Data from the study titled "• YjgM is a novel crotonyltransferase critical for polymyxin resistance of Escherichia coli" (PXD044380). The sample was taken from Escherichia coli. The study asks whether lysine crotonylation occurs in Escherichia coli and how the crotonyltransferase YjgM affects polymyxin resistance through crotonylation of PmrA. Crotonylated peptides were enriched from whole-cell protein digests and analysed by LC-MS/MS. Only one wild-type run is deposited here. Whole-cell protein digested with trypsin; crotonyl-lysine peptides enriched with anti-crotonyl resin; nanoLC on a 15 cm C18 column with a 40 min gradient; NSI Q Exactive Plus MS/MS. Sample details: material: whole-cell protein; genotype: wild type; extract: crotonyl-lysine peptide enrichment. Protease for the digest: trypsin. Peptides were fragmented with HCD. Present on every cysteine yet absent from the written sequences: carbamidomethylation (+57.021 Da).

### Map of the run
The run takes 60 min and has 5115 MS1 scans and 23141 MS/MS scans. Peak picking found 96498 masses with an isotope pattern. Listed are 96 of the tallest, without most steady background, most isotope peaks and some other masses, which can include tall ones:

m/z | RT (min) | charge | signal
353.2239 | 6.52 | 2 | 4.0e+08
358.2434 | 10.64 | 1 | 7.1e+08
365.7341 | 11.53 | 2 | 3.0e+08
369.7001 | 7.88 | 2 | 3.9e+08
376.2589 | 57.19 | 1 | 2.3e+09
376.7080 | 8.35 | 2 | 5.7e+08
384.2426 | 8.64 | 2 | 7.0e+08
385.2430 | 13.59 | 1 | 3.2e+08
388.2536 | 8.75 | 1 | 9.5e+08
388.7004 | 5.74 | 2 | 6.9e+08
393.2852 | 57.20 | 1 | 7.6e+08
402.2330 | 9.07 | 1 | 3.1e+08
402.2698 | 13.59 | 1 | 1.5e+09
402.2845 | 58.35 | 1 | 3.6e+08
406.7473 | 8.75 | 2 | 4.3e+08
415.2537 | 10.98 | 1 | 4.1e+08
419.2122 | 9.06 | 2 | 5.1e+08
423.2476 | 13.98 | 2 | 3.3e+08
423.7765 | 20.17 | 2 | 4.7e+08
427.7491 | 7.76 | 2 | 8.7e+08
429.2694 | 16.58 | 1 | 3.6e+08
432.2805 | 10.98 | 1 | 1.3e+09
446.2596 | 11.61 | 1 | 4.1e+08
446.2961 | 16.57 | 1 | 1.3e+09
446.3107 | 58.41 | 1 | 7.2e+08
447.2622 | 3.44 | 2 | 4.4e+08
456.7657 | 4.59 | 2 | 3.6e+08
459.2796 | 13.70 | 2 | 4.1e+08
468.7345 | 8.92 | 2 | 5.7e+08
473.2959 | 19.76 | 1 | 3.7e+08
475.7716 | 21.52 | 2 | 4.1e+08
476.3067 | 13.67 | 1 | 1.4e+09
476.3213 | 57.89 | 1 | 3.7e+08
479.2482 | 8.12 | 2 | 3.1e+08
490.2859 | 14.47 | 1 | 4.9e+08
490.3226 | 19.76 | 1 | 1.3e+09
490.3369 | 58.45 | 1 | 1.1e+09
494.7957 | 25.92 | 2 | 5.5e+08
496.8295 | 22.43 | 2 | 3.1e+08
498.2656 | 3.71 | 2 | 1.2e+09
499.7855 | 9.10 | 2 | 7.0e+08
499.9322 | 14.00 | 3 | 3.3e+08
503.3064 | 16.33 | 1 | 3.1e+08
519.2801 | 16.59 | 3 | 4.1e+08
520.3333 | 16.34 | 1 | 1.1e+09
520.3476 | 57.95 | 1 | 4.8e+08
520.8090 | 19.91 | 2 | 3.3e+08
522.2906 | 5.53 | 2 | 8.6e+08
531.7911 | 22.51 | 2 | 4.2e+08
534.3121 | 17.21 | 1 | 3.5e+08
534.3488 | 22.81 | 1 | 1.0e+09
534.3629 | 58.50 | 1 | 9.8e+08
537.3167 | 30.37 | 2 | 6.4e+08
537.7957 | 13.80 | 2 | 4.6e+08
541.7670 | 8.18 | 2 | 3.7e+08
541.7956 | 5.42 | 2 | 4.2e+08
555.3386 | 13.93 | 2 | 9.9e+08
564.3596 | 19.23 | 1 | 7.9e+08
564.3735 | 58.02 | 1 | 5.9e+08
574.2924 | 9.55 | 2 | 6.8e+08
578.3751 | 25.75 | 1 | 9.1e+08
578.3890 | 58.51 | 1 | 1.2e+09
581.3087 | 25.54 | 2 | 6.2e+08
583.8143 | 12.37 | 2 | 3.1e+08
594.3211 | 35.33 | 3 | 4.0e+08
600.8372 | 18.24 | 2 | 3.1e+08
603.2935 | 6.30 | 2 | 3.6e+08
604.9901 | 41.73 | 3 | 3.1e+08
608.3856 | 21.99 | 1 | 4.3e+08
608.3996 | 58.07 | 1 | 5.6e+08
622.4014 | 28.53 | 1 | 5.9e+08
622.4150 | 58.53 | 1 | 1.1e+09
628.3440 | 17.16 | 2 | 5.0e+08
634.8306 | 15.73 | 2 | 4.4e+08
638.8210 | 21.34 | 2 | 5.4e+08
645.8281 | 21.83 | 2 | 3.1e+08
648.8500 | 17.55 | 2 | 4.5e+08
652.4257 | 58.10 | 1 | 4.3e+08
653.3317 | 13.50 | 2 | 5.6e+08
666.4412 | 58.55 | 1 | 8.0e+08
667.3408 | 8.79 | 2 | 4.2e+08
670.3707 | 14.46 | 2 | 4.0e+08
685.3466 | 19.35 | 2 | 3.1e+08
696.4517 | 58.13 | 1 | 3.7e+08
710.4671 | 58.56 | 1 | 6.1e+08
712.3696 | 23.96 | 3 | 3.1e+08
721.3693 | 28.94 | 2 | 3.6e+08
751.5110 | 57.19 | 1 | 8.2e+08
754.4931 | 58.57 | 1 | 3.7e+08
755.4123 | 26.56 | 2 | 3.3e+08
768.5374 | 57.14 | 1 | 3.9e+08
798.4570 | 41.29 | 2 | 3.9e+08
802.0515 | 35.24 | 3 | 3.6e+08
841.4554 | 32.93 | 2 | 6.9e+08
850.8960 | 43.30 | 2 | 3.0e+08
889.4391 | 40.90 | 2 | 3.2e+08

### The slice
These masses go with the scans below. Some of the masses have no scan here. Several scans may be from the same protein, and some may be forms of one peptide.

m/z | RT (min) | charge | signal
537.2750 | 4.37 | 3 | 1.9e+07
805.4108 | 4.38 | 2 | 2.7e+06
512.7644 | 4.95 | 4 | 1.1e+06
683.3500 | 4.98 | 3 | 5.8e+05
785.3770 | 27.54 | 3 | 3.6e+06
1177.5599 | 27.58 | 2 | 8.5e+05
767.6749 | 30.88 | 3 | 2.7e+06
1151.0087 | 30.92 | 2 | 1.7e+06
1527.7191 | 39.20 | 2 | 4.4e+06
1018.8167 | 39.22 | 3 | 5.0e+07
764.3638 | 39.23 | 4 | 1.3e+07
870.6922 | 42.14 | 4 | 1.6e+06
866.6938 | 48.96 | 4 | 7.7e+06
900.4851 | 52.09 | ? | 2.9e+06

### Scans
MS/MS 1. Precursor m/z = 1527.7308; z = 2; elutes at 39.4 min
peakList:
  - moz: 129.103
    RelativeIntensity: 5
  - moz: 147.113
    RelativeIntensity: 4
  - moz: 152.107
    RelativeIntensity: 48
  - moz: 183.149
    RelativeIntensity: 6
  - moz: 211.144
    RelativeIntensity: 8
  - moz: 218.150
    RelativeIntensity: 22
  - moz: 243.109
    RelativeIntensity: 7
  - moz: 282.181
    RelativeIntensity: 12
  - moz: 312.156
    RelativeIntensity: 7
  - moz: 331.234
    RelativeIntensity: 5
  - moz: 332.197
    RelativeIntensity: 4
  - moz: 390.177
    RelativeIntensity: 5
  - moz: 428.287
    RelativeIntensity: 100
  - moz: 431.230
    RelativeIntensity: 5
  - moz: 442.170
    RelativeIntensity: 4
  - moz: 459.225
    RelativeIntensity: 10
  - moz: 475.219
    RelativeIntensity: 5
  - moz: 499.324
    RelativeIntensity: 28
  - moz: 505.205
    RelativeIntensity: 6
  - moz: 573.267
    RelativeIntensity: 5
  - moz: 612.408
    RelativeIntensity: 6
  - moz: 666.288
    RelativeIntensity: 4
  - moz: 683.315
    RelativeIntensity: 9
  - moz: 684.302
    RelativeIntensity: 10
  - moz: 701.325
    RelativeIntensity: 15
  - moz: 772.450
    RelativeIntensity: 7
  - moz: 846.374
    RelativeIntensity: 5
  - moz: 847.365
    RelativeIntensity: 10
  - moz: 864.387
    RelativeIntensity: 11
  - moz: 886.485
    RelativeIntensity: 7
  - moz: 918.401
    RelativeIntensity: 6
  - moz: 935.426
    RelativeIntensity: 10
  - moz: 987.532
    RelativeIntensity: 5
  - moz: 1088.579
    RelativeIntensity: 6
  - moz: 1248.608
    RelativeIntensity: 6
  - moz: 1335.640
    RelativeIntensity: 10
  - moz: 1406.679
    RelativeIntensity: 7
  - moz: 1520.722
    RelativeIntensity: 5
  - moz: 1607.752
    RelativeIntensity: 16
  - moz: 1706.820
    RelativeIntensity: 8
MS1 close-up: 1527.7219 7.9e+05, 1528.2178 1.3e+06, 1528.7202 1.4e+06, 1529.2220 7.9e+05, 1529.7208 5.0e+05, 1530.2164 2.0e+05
Peptide candidates:
#1 GANFDK(+68.03)YAGQDIVSNASCTTNCLAPLAK	90%
Protein: Glyceraldehyde-3-phosphate dehydrogenase A (gapA, P0A9B4)
Peak annotations:
147.113: y1
218.150: y2
331.234: y3
428.287: y4
499.324: y5
612.408: y6
886.485: y8
987.532: y9
1088.579: y10
1248.608: y11
1335.640: y12
1406.679: y13
1520.722: y14
1607.752: y15
1706.820: y16
243.109: b3
390.177: b4
505.205: b5
701.325: b6
864.387: b7
935.426: b8
129.103: y1-H2O
683.315: b6-H2O
684.302: b6-NH3
846.374: b7-H2O
847.365: b7-NH3
918.401: b8-NH3
183.149: int PL-CO
211.144: int PL
282.181: int LAP
312.156: int DK(+68.03)
431.230: int K(+68.03)YA
459.225: int FDK(+68.03)
475.219: int DK(+68.03)Y
573.267: int NFDK(+68.03)

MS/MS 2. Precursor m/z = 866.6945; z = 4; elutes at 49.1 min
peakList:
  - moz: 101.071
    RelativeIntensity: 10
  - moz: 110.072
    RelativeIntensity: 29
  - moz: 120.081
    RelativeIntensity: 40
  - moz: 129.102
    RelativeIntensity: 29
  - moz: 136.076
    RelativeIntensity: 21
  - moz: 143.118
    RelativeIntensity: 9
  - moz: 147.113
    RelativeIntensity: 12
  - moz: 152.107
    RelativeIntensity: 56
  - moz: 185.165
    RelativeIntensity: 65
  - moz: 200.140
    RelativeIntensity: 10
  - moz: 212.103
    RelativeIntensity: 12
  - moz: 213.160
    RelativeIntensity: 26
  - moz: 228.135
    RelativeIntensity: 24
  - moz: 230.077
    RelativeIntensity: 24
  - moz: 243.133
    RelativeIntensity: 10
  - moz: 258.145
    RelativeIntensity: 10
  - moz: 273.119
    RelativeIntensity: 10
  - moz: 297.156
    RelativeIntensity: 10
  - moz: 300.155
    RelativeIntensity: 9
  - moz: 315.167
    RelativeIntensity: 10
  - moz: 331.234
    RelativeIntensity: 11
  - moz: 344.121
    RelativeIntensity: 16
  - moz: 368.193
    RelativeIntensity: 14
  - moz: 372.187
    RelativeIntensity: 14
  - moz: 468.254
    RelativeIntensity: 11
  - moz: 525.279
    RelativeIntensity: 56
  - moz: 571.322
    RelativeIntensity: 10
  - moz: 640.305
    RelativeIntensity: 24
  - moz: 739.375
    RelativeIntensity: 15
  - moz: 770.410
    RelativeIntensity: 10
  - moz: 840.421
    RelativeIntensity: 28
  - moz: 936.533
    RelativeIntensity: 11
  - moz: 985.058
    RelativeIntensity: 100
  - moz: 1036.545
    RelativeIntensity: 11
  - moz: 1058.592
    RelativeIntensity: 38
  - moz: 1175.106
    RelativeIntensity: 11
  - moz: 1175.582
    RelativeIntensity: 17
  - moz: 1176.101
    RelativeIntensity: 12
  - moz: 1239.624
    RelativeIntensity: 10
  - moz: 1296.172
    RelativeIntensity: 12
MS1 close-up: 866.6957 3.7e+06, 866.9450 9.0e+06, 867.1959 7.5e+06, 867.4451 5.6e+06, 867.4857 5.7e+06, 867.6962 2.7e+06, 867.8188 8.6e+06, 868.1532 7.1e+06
Peptide candidates:
#1 VINDNFGIIEGLMTTVHATTATQK(+68.03)TVDGPSHK	90%
Protein: Glyceraldehyde-3-phosphate dehydrogenase A (gapA, P0A9B4)
Peak annotations:
147.113: y1
468.254: y4
525.279: y5
640.305: y6
739.375: y7
840.421: y8
1036.545: y9
1175.106: y22(2+)
1239.624: y23(2+)
1296.172: y24(2+)
213.160: b2
129.102: y1-H2O
185.165: a2
200.140: int IN-CO
228.135: int IN
230.077: int ND
243.133: int IE
300.155: int IEG
344.121: int NDN
101.071: imm Q
110.072: imm H
120.081: imm F

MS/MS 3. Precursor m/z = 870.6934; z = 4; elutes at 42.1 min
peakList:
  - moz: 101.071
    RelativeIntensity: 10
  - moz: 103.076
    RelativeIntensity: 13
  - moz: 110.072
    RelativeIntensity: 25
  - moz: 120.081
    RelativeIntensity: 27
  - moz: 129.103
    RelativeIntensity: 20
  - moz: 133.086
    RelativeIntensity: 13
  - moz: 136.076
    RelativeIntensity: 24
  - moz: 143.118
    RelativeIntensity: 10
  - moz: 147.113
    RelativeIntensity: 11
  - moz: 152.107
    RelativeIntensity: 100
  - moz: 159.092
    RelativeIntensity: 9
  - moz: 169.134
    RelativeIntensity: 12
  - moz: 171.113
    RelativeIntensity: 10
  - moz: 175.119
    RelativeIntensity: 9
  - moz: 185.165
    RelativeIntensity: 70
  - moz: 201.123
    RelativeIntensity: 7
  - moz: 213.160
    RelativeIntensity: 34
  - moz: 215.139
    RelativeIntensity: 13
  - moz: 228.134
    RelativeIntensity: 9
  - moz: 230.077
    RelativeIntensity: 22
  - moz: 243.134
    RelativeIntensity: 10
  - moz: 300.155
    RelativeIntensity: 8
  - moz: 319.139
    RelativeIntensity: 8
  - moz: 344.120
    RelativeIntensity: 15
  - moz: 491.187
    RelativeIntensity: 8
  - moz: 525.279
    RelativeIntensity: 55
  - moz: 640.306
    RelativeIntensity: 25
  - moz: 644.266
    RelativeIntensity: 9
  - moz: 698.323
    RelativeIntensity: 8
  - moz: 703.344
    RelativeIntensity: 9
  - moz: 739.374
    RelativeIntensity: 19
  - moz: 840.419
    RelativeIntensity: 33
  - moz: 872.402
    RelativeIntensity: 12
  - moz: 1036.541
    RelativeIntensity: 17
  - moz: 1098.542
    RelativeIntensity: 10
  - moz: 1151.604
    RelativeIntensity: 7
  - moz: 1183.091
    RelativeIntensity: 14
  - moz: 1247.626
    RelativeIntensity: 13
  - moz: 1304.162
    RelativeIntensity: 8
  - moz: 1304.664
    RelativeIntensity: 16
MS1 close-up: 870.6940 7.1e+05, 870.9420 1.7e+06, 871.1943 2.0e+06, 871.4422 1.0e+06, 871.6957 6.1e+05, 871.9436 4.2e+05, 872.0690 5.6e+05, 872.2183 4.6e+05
Relative to scan 2, this peptide measures about 16.00 Da heavier. The peaks in common include scan 2's b2, y1, y5, y6, y7, y8 and y9. Shifted by that mass, divided by the ion's charge: that scan's y22(2+) to 1183.091, y23(2+) to 1247.626, y24(2+) to 1304.162.
Peptide candidates:
#1 VINDNFGIIEGLM(+15.99)TTVHATTATQK(+68.03)TVDGPSHK	90%
Protein: Glyceraldehyde-3-phosphate dehydrogenase A (gapA, P0A9B4)
Peak annotations:
147.113: y1
525.279: y5
640.306: y6
739.374: y7
840.419: y8
1036.541: y9
1183.091: y22(2+)
1247.626: y23(2+)
1304.162: y24(2+)
213.160: b2
703.344: b6
129.103: y1-H2O
1098.542: b10-NH3
185.165: a2
143.118: int GI-CO
171.113: int GI
201.123: int TV
215.139: int IE-CO
228.134: int IN
230.077: int ND
243.134: int IE
300.155: int IEG
319.139: int NFG
344.120: int NDN
491.187: int NDNF
101.071: imm Q
110.072: imm H
120.081: imm F
1304.664: y24(2+) iso1

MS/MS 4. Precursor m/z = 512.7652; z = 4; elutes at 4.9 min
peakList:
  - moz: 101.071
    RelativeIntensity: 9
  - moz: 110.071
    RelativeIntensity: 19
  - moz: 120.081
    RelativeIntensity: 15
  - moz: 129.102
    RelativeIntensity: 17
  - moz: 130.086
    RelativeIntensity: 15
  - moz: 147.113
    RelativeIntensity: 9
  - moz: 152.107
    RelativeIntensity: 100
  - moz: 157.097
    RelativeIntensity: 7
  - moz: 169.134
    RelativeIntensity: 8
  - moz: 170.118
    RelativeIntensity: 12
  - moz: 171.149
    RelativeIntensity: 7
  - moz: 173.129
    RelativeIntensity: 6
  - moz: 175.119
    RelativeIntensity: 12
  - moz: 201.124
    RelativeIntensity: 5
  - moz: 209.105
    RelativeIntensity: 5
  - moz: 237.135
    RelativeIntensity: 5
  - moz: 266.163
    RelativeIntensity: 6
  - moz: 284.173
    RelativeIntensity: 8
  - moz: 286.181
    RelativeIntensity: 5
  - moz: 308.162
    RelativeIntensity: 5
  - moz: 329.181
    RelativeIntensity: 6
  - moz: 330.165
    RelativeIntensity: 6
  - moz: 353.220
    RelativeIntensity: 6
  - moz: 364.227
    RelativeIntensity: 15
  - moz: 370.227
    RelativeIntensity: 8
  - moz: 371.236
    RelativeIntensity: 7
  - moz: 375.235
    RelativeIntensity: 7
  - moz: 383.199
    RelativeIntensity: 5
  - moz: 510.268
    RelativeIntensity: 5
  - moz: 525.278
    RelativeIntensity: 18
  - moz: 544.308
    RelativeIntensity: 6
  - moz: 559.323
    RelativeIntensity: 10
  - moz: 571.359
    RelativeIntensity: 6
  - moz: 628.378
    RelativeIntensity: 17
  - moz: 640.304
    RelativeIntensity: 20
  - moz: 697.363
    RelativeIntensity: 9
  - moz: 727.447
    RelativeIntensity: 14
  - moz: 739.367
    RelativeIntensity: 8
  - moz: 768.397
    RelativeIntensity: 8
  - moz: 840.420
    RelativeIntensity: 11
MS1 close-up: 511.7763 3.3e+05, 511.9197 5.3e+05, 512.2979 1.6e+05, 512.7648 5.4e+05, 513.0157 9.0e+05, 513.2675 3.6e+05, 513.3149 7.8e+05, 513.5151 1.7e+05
Peptide candidates:
#1 TTVHATTATQK(+68.03)TVDGPSHK	40%
#2 something else	60%
Protein: Glyceraldehyde-3-phosphate dehydrogenase A (gapA, P0A9B4), if the peptide is right
Peak annotations:
147.113: y1
284.173: y2
525.278: y5
640.304: y6
739.367: y7
840.420: y8
510.268: b5
129.102: y1-H2O
130.086: y1-NH3
266.163: y2-H2O
383.199: b8-H2O(2+)
101.071: imm Q
110.071: imm H

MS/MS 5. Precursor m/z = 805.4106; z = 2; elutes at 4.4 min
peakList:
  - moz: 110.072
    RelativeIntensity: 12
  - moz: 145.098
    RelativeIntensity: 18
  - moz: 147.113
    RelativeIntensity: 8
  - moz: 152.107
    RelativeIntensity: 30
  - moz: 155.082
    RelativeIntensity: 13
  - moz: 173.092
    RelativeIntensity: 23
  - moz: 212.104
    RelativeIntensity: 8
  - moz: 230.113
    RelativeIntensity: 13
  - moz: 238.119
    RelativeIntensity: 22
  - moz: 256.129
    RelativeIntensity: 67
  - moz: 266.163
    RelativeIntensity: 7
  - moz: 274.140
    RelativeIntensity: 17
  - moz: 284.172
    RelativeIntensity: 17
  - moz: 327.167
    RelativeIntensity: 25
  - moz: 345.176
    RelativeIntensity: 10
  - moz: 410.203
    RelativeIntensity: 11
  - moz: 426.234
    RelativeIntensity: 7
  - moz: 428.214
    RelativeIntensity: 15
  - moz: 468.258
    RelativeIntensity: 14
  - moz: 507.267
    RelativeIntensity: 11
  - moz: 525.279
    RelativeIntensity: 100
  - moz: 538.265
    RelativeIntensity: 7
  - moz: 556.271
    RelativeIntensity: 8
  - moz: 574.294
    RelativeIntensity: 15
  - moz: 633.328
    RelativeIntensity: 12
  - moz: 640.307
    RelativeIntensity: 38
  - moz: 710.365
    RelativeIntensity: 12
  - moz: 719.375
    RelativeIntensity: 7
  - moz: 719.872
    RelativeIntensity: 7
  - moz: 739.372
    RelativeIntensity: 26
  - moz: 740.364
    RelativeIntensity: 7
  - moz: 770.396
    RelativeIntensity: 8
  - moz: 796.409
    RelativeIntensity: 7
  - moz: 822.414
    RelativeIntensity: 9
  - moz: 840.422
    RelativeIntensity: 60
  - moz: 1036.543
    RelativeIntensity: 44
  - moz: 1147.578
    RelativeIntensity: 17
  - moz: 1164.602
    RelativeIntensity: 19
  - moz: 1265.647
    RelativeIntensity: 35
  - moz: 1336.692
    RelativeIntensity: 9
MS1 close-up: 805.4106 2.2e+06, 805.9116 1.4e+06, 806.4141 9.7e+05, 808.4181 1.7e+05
Relative to scan 2, the neutral mass is about 1853.94 Da lighter. Recurring here: that scan's y1, y4, y5, y6, y7, y8 and y9.
Peptide candidates:
#1 ATTATQK(+68.03)TVDGPSHK	90%
Protein: Glyceraldehyde-3-phosphate dehydrogenase A (gapA, P0A9B4)
Peak annotations:
147.113: y1
284.172: y2
468.258: y4
525.279: y5
640.307: y6
739.372: y7
840.422: y8
1036.543: y9
1164.602: y10
1265.647: y11
633.328: y11(2+)
1336.692: y12
719.375: y13(2+)
173.092: b2
274.140: b3
345.176: b4
770.396: b7
266.163: y2-H2O
507.267: y5-H2O
822.414: y8-H2O
1147.578: y10-NH3
710.365: y13-H2O(2+)
155.082: b2-H2O
256.129: b3-H2O
327.167: b4-H2O
428.214: b5-H2O
556.271: b6-H2O
145.098: a2
796.409: precursor-H2O(2+)
212.104: int TQ-H2O
230.113: int TQ
426.234: int TQK(+68.03)
110.072: imm H
719.872: y13(2+) iso1

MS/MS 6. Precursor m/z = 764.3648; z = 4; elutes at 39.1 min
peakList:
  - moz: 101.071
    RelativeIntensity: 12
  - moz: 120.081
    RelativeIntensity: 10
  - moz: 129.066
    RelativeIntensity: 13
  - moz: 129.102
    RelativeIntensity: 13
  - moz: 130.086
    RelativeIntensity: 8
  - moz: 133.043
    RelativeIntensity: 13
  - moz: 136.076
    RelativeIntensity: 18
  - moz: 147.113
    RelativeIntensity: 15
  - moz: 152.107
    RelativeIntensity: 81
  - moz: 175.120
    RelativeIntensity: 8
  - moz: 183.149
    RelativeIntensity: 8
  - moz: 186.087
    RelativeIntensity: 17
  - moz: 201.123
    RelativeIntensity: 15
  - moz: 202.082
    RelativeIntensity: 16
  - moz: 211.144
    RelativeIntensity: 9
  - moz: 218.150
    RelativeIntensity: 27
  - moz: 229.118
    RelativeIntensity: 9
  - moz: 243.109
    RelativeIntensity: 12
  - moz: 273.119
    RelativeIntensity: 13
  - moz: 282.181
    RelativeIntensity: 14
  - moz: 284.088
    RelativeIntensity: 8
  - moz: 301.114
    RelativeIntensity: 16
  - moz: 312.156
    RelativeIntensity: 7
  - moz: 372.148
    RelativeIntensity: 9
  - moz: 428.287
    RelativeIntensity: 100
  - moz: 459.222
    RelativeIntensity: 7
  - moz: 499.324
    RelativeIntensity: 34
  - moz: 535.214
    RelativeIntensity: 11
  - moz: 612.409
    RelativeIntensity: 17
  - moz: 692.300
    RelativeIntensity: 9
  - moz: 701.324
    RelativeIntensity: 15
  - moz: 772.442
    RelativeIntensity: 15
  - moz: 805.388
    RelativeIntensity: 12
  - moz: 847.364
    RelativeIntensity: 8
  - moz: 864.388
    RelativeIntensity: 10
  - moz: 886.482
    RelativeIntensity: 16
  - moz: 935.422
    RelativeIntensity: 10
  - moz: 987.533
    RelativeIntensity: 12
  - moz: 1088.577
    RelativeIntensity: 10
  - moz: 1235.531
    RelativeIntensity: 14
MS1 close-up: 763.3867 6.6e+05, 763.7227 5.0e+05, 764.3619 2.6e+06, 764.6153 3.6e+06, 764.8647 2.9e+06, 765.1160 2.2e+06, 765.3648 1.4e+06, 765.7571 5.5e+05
Same neutral mass as scan 1, in a different charge state and at about the same time. The peaks in common include scan 1's y1, y2, y4, y5, y6, y8, y9 and y10.
Peptide candidates:
#1 GANFDK(+68.03)YAGQDIVSNASCTTNCLAPLAK	99%
Protein: Glyceraldehyde-3-phosphate dehydrogenase A (gapA, P0A9B4)
Peak annotations:
147.113: y1
218.150: y2
428.287: y4
499.324: y5
612.409: y6
772.442: y7
886.482: y8
987.533: y9
1088.577: y10
129.066: b2
243.109: b3
701.324: b6
864.388: b7
935.422: b8
1235.531: b11
129.102: y1-H2O
130.086: y1-NH3
201.123: y2-NH3
847.364: b7-NH3
101.071: a2
183.149: int PL-CO
186.087: int AN
202.082: int SN
211.144: int PL
229.118: int DI
273.119: int SNA
282.181: int LAP
301.114: int GQD
312.156: int DK(+68.03)
459.222: int FDK(+68.03)
120.081: imm F
133.043: imm C(cam)
136.076: imm Y

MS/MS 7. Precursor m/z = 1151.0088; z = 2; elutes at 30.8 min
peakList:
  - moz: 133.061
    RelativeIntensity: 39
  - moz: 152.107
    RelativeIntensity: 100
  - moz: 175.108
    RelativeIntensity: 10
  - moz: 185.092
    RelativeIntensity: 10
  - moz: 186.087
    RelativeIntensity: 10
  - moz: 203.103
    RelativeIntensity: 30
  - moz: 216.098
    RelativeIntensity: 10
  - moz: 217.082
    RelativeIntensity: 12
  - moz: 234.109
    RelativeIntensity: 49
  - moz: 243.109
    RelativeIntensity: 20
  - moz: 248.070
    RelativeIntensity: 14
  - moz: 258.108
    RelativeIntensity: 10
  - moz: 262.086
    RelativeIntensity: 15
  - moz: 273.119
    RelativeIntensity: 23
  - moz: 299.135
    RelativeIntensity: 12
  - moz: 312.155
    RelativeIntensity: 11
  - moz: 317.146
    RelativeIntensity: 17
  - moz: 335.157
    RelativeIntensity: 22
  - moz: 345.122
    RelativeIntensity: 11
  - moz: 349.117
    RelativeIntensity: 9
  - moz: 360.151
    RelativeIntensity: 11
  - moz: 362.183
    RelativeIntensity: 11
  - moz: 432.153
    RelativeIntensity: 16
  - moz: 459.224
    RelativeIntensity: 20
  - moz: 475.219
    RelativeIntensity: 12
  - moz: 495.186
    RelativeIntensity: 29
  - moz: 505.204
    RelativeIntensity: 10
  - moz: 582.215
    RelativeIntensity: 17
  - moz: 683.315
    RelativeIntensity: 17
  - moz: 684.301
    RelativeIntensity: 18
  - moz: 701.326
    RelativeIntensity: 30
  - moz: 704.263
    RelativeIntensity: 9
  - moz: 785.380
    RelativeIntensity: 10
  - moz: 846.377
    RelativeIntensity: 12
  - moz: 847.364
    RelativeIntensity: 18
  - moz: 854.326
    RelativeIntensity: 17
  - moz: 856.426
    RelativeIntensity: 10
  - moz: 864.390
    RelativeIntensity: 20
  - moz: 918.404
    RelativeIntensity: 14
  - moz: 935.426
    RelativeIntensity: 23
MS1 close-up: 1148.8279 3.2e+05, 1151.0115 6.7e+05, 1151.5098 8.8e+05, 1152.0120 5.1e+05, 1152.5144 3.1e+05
Compared with scan 6, this peptide measures about 753.43 Da lighter. The peaks in common include that scan's b3, b6, b7 and b8. Shifted by that mass: scan 6's y8 to 133.061 (y1 here), y9 to 234.109 (y2 here), y10 to 335.157 (y3 here).
Peptide candidates:
#1 GANFDK(+68.03)YAGQDIVSNASCTTN	90%
Protein: Glyceraldehyde-3-phosphate dehydrogenase A (gapA, P0A9B4)
Peak annotations:
133.061: y1
234.109: y2
335.157: y3
495.186: y4
582.215: y5
854.326: y8
243.109: b3
505.204: b5
701.326: b6
864.390: b7
935.426: b8
216.098: y2-H2O
217.082: y2-NH3
317.146: y3-H2O
683.315: b6-H2O
684.301: b6-NH3
846.377: b7-H2O
847.364: b7-NH3
918.404: b8-NH3
175.108: int TT-CO
185.092: int TT-H2O
186.087: int AN
203.103: int TT
248.070: int SC
262.086: int CT
273.119: int SNA
312.155: int DK(+68.03)
349.117: int SCT
360.151: int SNAS
459.224: int FDK(+68.03)
475.219: int DK(+68.03)Y

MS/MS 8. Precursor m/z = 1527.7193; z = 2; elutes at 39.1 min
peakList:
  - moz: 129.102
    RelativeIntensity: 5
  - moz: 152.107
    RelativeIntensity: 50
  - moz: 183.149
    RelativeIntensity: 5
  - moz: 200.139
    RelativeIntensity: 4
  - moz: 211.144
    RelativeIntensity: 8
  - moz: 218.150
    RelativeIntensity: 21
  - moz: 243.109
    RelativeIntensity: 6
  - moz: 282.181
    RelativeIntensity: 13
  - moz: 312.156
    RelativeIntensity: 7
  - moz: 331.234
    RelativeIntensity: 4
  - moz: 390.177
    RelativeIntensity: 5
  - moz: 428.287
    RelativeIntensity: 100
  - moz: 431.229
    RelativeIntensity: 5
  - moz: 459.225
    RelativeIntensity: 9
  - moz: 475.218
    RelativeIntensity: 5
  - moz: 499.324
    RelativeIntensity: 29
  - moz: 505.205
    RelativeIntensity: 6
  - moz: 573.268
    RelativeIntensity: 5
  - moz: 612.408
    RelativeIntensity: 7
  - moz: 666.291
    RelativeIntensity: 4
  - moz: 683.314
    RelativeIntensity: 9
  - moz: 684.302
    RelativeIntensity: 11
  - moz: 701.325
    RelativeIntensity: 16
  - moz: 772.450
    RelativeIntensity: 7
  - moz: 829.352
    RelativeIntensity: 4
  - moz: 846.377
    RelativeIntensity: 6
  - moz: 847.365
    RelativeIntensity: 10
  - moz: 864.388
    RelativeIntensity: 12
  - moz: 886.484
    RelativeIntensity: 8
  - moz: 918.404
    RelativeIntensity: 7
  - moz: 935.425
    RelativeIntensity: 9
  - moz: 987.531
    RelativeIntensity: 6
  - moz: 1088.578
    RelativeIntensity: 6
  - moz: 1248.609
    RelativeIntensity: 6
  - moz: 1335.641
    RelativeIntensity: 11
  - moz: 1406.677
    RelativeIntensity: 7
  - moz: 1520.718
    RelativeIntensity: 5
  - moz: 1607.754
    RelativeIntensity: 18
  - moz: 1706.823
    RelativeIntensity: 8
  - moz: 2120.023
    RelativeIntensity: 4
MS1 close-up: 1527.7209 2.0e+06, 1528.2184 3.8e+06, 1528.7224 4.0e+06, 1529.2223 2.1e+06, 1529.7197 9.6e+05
Same neutral mass as scan 6, at another charge and at about the same time. Recurring here: that scan's b8, y2, y4, y5, y6, y8, y9 and y10.
Peptide candidates:
#1 GANFDK(+68.03)YAGQDIVSNASCTTNCLAPLAK	99%
Protein: Glyceraldehyde-3-phosphate dehydrogenase A (gapA, P0A9B4)
Peak annotations:
218.150: y2
331.234: y3
428.287: y4
499.324: y5
612.408: y6
886.484: y8
987.531: y9
1088.578: y10
1248.609: y11
1335.641: y12
1406.677: y13
1520.718: y14
1607.754: y15
1706.823: y16
2120.023: y20
243.109: b3
390.177: b4
505.205: b5
701.325: b6
864.388: b7
935.425: b8
129.102: y1-H2O
200.139: y2-H2O
683.314: b6-H2O
684.302: b6-NH3
846.377: b7-H2O
847.365: b7-NH3
918.404: b8-NH3
183.149: int PL-CO
211.144: int PL
282.181: int LAP
312.156: int DK(+68.03)
431.229: int K(+68.03)YA
459.225: int FDK(+68.03)
475.218: int DK(+68.03)Y
573.268: int NFDK(+68.03)

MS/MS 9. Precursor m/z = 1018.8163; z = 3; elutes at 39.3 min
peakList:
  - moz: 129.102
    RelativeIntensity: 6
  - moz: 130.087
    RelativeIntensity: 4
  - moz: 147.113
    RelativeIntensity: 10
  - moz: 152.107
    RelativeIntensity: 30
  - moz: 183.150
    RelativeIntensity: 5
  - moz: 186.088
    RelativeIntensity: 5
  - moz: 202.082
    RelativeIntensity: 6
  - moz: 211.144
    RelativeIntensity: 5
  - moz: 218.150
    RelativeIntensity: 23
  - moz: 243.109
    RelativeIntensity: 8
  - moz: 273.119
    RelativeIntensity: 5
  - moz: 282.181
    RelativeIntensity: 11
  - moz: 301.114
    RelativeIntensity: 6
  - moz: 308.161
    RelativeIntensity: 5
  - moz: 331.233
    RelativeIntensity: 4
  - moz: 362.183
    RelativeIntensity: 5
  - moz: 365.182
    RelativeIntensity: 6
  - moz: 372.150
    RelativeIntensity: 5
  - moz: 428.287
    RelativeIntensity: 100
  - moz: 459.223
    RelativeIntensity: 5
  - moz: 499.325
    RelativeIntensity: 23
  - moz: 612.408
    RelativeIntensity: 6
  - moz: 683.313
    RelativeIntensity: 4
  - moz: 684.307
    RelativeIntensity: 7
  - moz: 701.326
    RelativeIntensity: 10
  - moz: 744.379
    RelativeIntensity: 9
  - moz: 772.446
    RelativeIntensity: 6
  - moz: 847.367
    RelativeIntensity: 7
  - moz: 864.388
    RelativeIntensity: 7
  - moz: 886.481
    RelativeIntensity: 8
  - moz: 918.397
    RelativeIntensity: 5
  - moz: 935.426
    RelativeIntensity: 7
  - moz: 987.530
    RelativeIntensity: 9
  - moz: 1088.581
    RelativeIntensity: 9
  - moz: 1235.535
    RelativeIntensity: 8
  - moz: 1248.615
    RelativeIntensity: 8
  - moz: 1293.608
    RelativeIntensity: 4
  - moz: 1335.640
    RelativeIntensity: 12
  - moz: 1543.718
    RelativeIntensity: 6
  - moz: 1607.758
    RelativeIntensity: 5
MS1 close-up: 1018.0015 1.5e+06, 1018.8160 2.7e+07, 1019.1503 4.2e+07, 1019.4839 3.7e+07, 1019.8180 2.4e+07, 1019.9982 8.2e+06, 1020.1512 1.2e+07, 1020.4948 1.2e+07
The same neutral mass as scan 6, in a different charge state and at about the same time. Recurring here: that scan's y2, y4, y5, y6, y7, y8, y9 and y10.
Peptide candidates:
#1 GANFDK(+68.03)YAGQDIVSNASCTTNCLAPLAK	99%
Protein: Glyceraldehyde-3-phosphate dehydrogenase A (gapA, P0A9B4)
Peak annotations:
147.113: y1
218.150: y2
331.233: y3
428.287: y4
499.325: y5
612.408: y6
772.446: y7
886.481: y8
987.530: y9
1088.581: y10
1248.615: y11
1335.640: y12
1607.758: y15
243.109: b3
701.326: b6
864.388: b7
935.426: b8
1235.535: b11
129.102: y1-H2O
130.087: y1-NH3
683.313: b6-H2O
847.367: b7-NH3
918.397: b8-NH3
183.150: int PL-CO
186.088: int AN
202.082: int SN
211.144: int PL
273.119: int SNA
282.181: int LAP
301.114: int GQD
372.150: int AGQD
459.223: int FDK(+68.03)

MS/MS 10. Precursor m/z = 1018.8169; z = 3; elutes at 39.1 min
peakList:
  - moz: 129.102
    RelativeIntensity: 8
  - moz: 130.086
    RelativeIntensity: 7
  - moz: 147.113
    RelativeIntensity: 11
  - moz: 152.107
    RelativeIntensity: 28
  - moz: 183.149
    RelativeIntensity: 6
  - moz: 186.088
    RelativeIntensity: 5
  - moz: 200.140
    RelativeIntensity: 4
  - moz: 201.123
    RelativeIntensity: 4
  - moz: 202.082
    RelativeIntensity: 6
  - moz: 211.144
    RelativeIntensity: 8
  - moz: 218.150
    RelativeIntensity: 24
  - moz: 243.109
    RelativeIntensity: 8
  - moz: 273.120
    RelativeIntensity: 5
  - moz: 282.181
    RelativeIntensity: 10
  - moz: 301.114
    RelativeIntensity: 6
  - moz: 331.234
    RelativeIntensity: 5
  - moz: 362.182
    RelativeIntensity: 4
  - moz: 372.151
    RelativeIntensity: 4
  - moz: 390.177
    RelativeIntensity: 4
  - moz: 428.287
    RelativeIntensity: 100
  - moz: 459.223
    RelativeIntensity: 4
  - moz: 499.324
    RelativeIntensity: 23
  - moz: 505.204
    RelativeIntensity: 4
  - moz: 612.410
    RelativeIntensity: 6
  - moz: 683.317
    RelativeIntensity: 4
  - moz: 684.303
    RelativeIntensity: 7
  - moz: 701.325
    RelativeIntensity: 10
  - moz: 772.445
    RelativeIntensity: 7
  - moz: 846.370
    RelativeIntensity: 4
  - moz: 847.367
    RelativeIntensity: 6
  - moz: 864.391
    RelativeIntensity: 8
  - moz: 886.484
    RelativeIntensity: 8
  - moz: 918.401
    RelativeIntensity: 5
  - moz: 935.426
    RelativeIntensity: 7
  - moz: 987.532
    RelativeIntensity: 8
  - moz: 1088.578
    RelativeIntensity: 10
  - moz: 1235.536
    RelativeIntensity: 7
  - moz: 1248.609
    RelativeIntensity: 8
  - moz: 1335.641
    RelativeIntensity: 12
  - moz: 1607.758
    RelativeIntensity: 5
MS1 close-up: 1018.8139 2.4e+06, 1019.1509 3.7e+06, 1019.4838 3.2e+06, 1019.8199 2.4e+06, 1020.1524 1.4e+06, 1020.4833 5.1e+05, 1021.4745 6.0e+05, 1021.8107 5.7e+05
The same neutral mass as scan 6, in a different charge state and at about the same time. Shared peaks include that scan's y2, y4, y5, y6, y7, y8, y9 and y10.
Peptide candidates:
#1 GANFDK(+68.03)YAGQDIVSNASCTTNCLAPLAK	99%
Protein: Glyceraldehyde-3-phosphate dehydrogenase A (gapA, P0A9B4)
Peak annotations:
147.113: y1
218.150: y2
331.234: y3
428.287: y4
499.324: y5
612.410: y6
772.445: y7
886.484: y8
987.532: y9
1088.578: y10
1248.609: y11
1335.641: y12
1607.758: y15
243.109: b3
390.177: b4
505.204: b5
701.325: b6
864.391: b7
935.426: b8
1235.536: b11
129.102: y1-H2O
130.086: y1-NH3
200.140: y2-H2O
201.123: y2-NH3
683.317: b6-H2O
684.303: b6-NH3
847.367: b7-NH3
918.401: b8-NH3
362.182: a4
183.149: int PL-CO
186.088: int AN
202.082: int SN
211.144: int PL
273.120: int SNA
282.181: int LAP
301.114: int GQD
372.151: int AGQD
459.223: int FDK(+68.03)

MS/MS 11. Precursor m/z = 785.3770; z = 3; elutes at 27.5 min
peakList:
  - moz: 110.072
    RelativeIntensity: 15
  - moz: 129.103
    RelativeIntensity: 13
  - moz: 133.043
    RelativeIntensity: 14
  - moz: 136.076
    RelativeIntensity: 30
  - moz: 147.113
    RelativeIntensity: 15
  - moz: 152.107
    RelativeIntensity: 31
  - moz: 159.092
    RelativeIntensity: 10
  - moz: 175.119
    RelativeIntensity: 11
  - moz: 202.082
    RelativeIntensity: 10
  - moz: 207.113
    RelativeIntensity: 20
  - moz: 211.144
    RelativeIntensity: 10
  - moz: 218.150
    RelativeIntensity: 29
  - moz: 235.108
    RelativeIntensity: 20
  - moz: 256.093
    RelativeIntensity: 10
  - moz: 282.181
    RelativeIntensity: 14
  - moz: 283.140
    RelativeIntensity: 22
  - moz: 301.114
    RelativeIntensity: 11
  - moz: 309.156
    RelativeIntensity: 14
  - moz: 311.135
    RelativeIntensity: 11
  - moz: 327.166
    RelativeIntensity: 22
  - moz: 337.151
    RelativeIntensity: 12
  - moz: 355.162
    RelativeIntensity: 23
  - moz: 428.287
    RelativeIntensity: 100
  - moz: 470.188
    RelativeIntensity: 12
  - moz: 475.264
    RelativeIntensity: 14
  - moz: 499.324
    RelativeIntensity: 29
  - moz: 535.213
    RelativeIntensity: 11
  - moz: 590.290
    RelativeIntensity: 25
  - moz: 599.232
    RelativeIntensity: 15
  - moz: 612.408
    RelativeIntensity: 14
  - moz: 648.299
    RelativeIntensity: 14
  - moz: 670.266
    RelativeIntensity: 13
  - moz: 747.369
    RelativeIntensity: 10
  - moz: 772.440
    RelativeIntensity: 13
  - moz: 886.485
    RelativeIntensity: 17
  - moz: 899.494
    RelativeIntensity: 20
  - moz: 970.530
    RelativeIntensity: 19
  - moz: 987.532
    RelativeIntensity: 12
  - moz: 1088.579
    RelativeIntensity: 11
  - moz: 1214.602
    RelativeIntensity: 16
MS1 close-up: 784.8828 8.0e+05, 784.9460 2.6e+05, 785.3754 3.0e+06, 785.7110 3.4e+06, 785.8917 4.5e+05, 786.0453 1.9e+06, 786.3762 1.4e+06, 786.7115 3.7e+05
Against scan 8, the neutral mass is about 700.31 Da lighter. Recurring here: scan 8's y2, y4, y5, y6, y8, y9 and y10. Shifted by that mass: scan 8's b8 to 235.108 (b2 here).
Peptide candidates:
#1 YAGQDIVSNASCTTNCLAPLAK	99%
Protein: Glyceraldehyde-3-phosphate dehydrogenase A (gapA, P0A9B4)
Peak annotations:
147.113: y1
218.150: y2
428.287: y4
499.324: y5
612.408: y6
772.440: y7
886.485: y8
987.532: y9
1088.579: y10
235.108: b2
535.213: b5
648.299: b6
747.369: b7
129.103: y1-H2O
207.113: a2
202.082: int SN
211.144: int PL
282.181: int LAP
301.114: int GQD
133.043: imm C(cam)
136.076: imm Y

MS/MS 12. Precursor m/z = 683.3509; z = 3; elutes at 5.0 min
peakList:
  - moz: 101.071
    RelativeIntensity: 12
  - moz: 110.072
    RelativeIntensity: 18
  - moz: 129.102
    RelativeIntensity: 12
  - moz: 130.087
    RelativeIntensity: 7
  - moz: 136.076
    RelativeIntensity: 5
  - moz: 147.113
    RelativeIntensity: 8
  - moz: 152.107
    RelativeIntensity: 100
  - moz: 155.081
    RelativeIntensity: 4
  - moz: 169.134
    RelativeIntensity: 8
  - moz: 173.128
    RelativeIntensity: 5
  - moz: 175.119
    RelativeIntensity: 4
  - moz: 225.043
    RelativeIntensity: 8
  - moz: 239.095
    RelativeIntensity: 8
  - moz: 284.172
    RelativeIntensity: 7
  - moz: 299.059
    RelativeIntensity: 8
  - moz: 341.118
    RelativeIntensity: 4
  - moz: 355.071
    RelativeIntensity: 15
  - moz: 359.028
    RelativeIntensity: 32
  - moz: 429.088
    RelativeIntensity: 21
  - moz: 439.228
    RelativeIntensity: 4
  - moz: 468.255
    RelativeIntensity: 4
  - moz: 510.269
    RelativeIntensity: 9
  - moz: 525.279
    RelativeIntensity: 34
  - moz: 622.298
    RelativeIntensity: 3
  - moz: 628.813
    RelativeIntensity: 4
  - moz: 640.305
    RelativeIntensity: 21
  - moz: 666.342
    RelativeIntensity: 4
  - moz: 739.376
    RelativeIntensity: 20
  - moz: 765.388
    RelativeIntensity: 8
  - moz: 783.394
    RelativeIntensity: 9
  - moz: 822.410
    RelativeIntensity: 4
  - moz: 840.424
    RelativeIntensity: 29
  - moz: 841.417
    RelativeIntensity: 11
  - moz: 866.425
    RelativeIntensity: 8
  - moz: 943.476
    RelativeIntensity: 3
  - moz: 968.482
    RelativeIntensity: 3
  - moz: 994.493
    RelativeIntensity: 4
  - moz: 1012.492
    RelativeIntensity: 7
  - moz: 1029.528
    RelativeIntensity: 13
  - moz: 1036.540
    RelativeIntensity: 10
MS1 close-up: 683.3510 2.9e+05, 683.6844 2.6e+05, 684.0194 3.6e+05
Against scan 5, this peptide measures about 438.22 Da heavier. Shared peaks include scan 5's y1, y2, y4, y5, y6, y7, y8 and y9. Shifted by that mass: that scan's b4 to 783.394 (b8 here).
Peptide candidates:
#1 TTVHATTATQK(+68.03)TVDGPSHK	90%
Protein: Glyceraldehyde-3-phosphate dehydrogenase A (gapA, P0A9B4)
Peak annotations:
147.113: y1
284.172: y2
468.255: y4
525.279: y5
640.305: y6
739.376: y7
840.424: y8
1036.540: y9
439.228: b4
510.269: b5
783.394: b8
1012.492: b10
129.102: y1-H2O
130.087: y1-NH3
622.298: y6-H2O
822.410: y8-H2O
765.388: b8-H2O
866.425: b9-H2O
994.493: b10-H2O
155.081: int GP
101.071: imm Q
110.072: imm H

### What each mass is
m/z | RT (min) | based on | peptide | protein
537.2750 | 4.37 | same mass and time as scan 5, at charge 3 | ATTATQK(+68.03)TVDGPSHK | gapA
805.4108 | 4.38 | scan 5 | ATTATQK(+68.03)TVDGPSHK | gapA
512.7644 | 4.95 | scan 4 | TTVHATTATQK(+68.03)TVDGPSHK (only a guess) | gapA, if the peptide is right
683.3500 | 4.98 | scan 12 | TTVHATTATQK(+68.03)TVDGPSHK | gapA
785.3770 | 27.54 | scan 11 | YAGQDIVSNASCTTNCLAPLAK | gapA
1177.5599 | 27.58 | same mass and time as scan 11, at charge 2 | YAGQDIVSNASCTTNCLAPLAK | gapA
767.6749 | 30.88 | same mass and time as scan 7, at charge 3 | GANFDK(+68.03)YAGQDIVSNASCTTN | gapA
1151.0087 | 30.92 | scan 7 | GANFDK(+68.03)YAGQDIVSNASCTTN | gapA
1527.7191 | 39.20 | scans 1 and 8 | GANFDK(+68.03)YAGQDIVSNASCTTNCLAPLAK | gapA
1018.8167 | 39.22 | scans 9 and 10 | GANFDK(+68.03)YAGQDIVSNASCTTNCLAPLAK | gapA
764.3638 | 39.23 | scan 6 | GANFDK(+68.03)YAGQDIVSNASCTTNCLAPLAK | gapA
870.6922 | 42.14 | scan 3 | VINDNFGIIEGLM(+15.99)TTVHATTATQK(+68.03)TVDGPSHK | gapA
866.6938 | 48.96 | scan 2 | VINDNFGIIEGLMTTVHATTATQK(+68.03)TVDGPSHK | gapA
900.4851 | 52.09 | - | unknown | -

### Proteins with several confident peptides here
- Scans 1, 2, 3, 5, 6, 7, 8, 9, 10, 11 and 12: 6 peptides of Glyceraldehyde-3-phosphate dehydrogenase A (gapA, P0A9B4). These scans cover residues 133-192 of its 331 residues. Scan 4 may belong here too.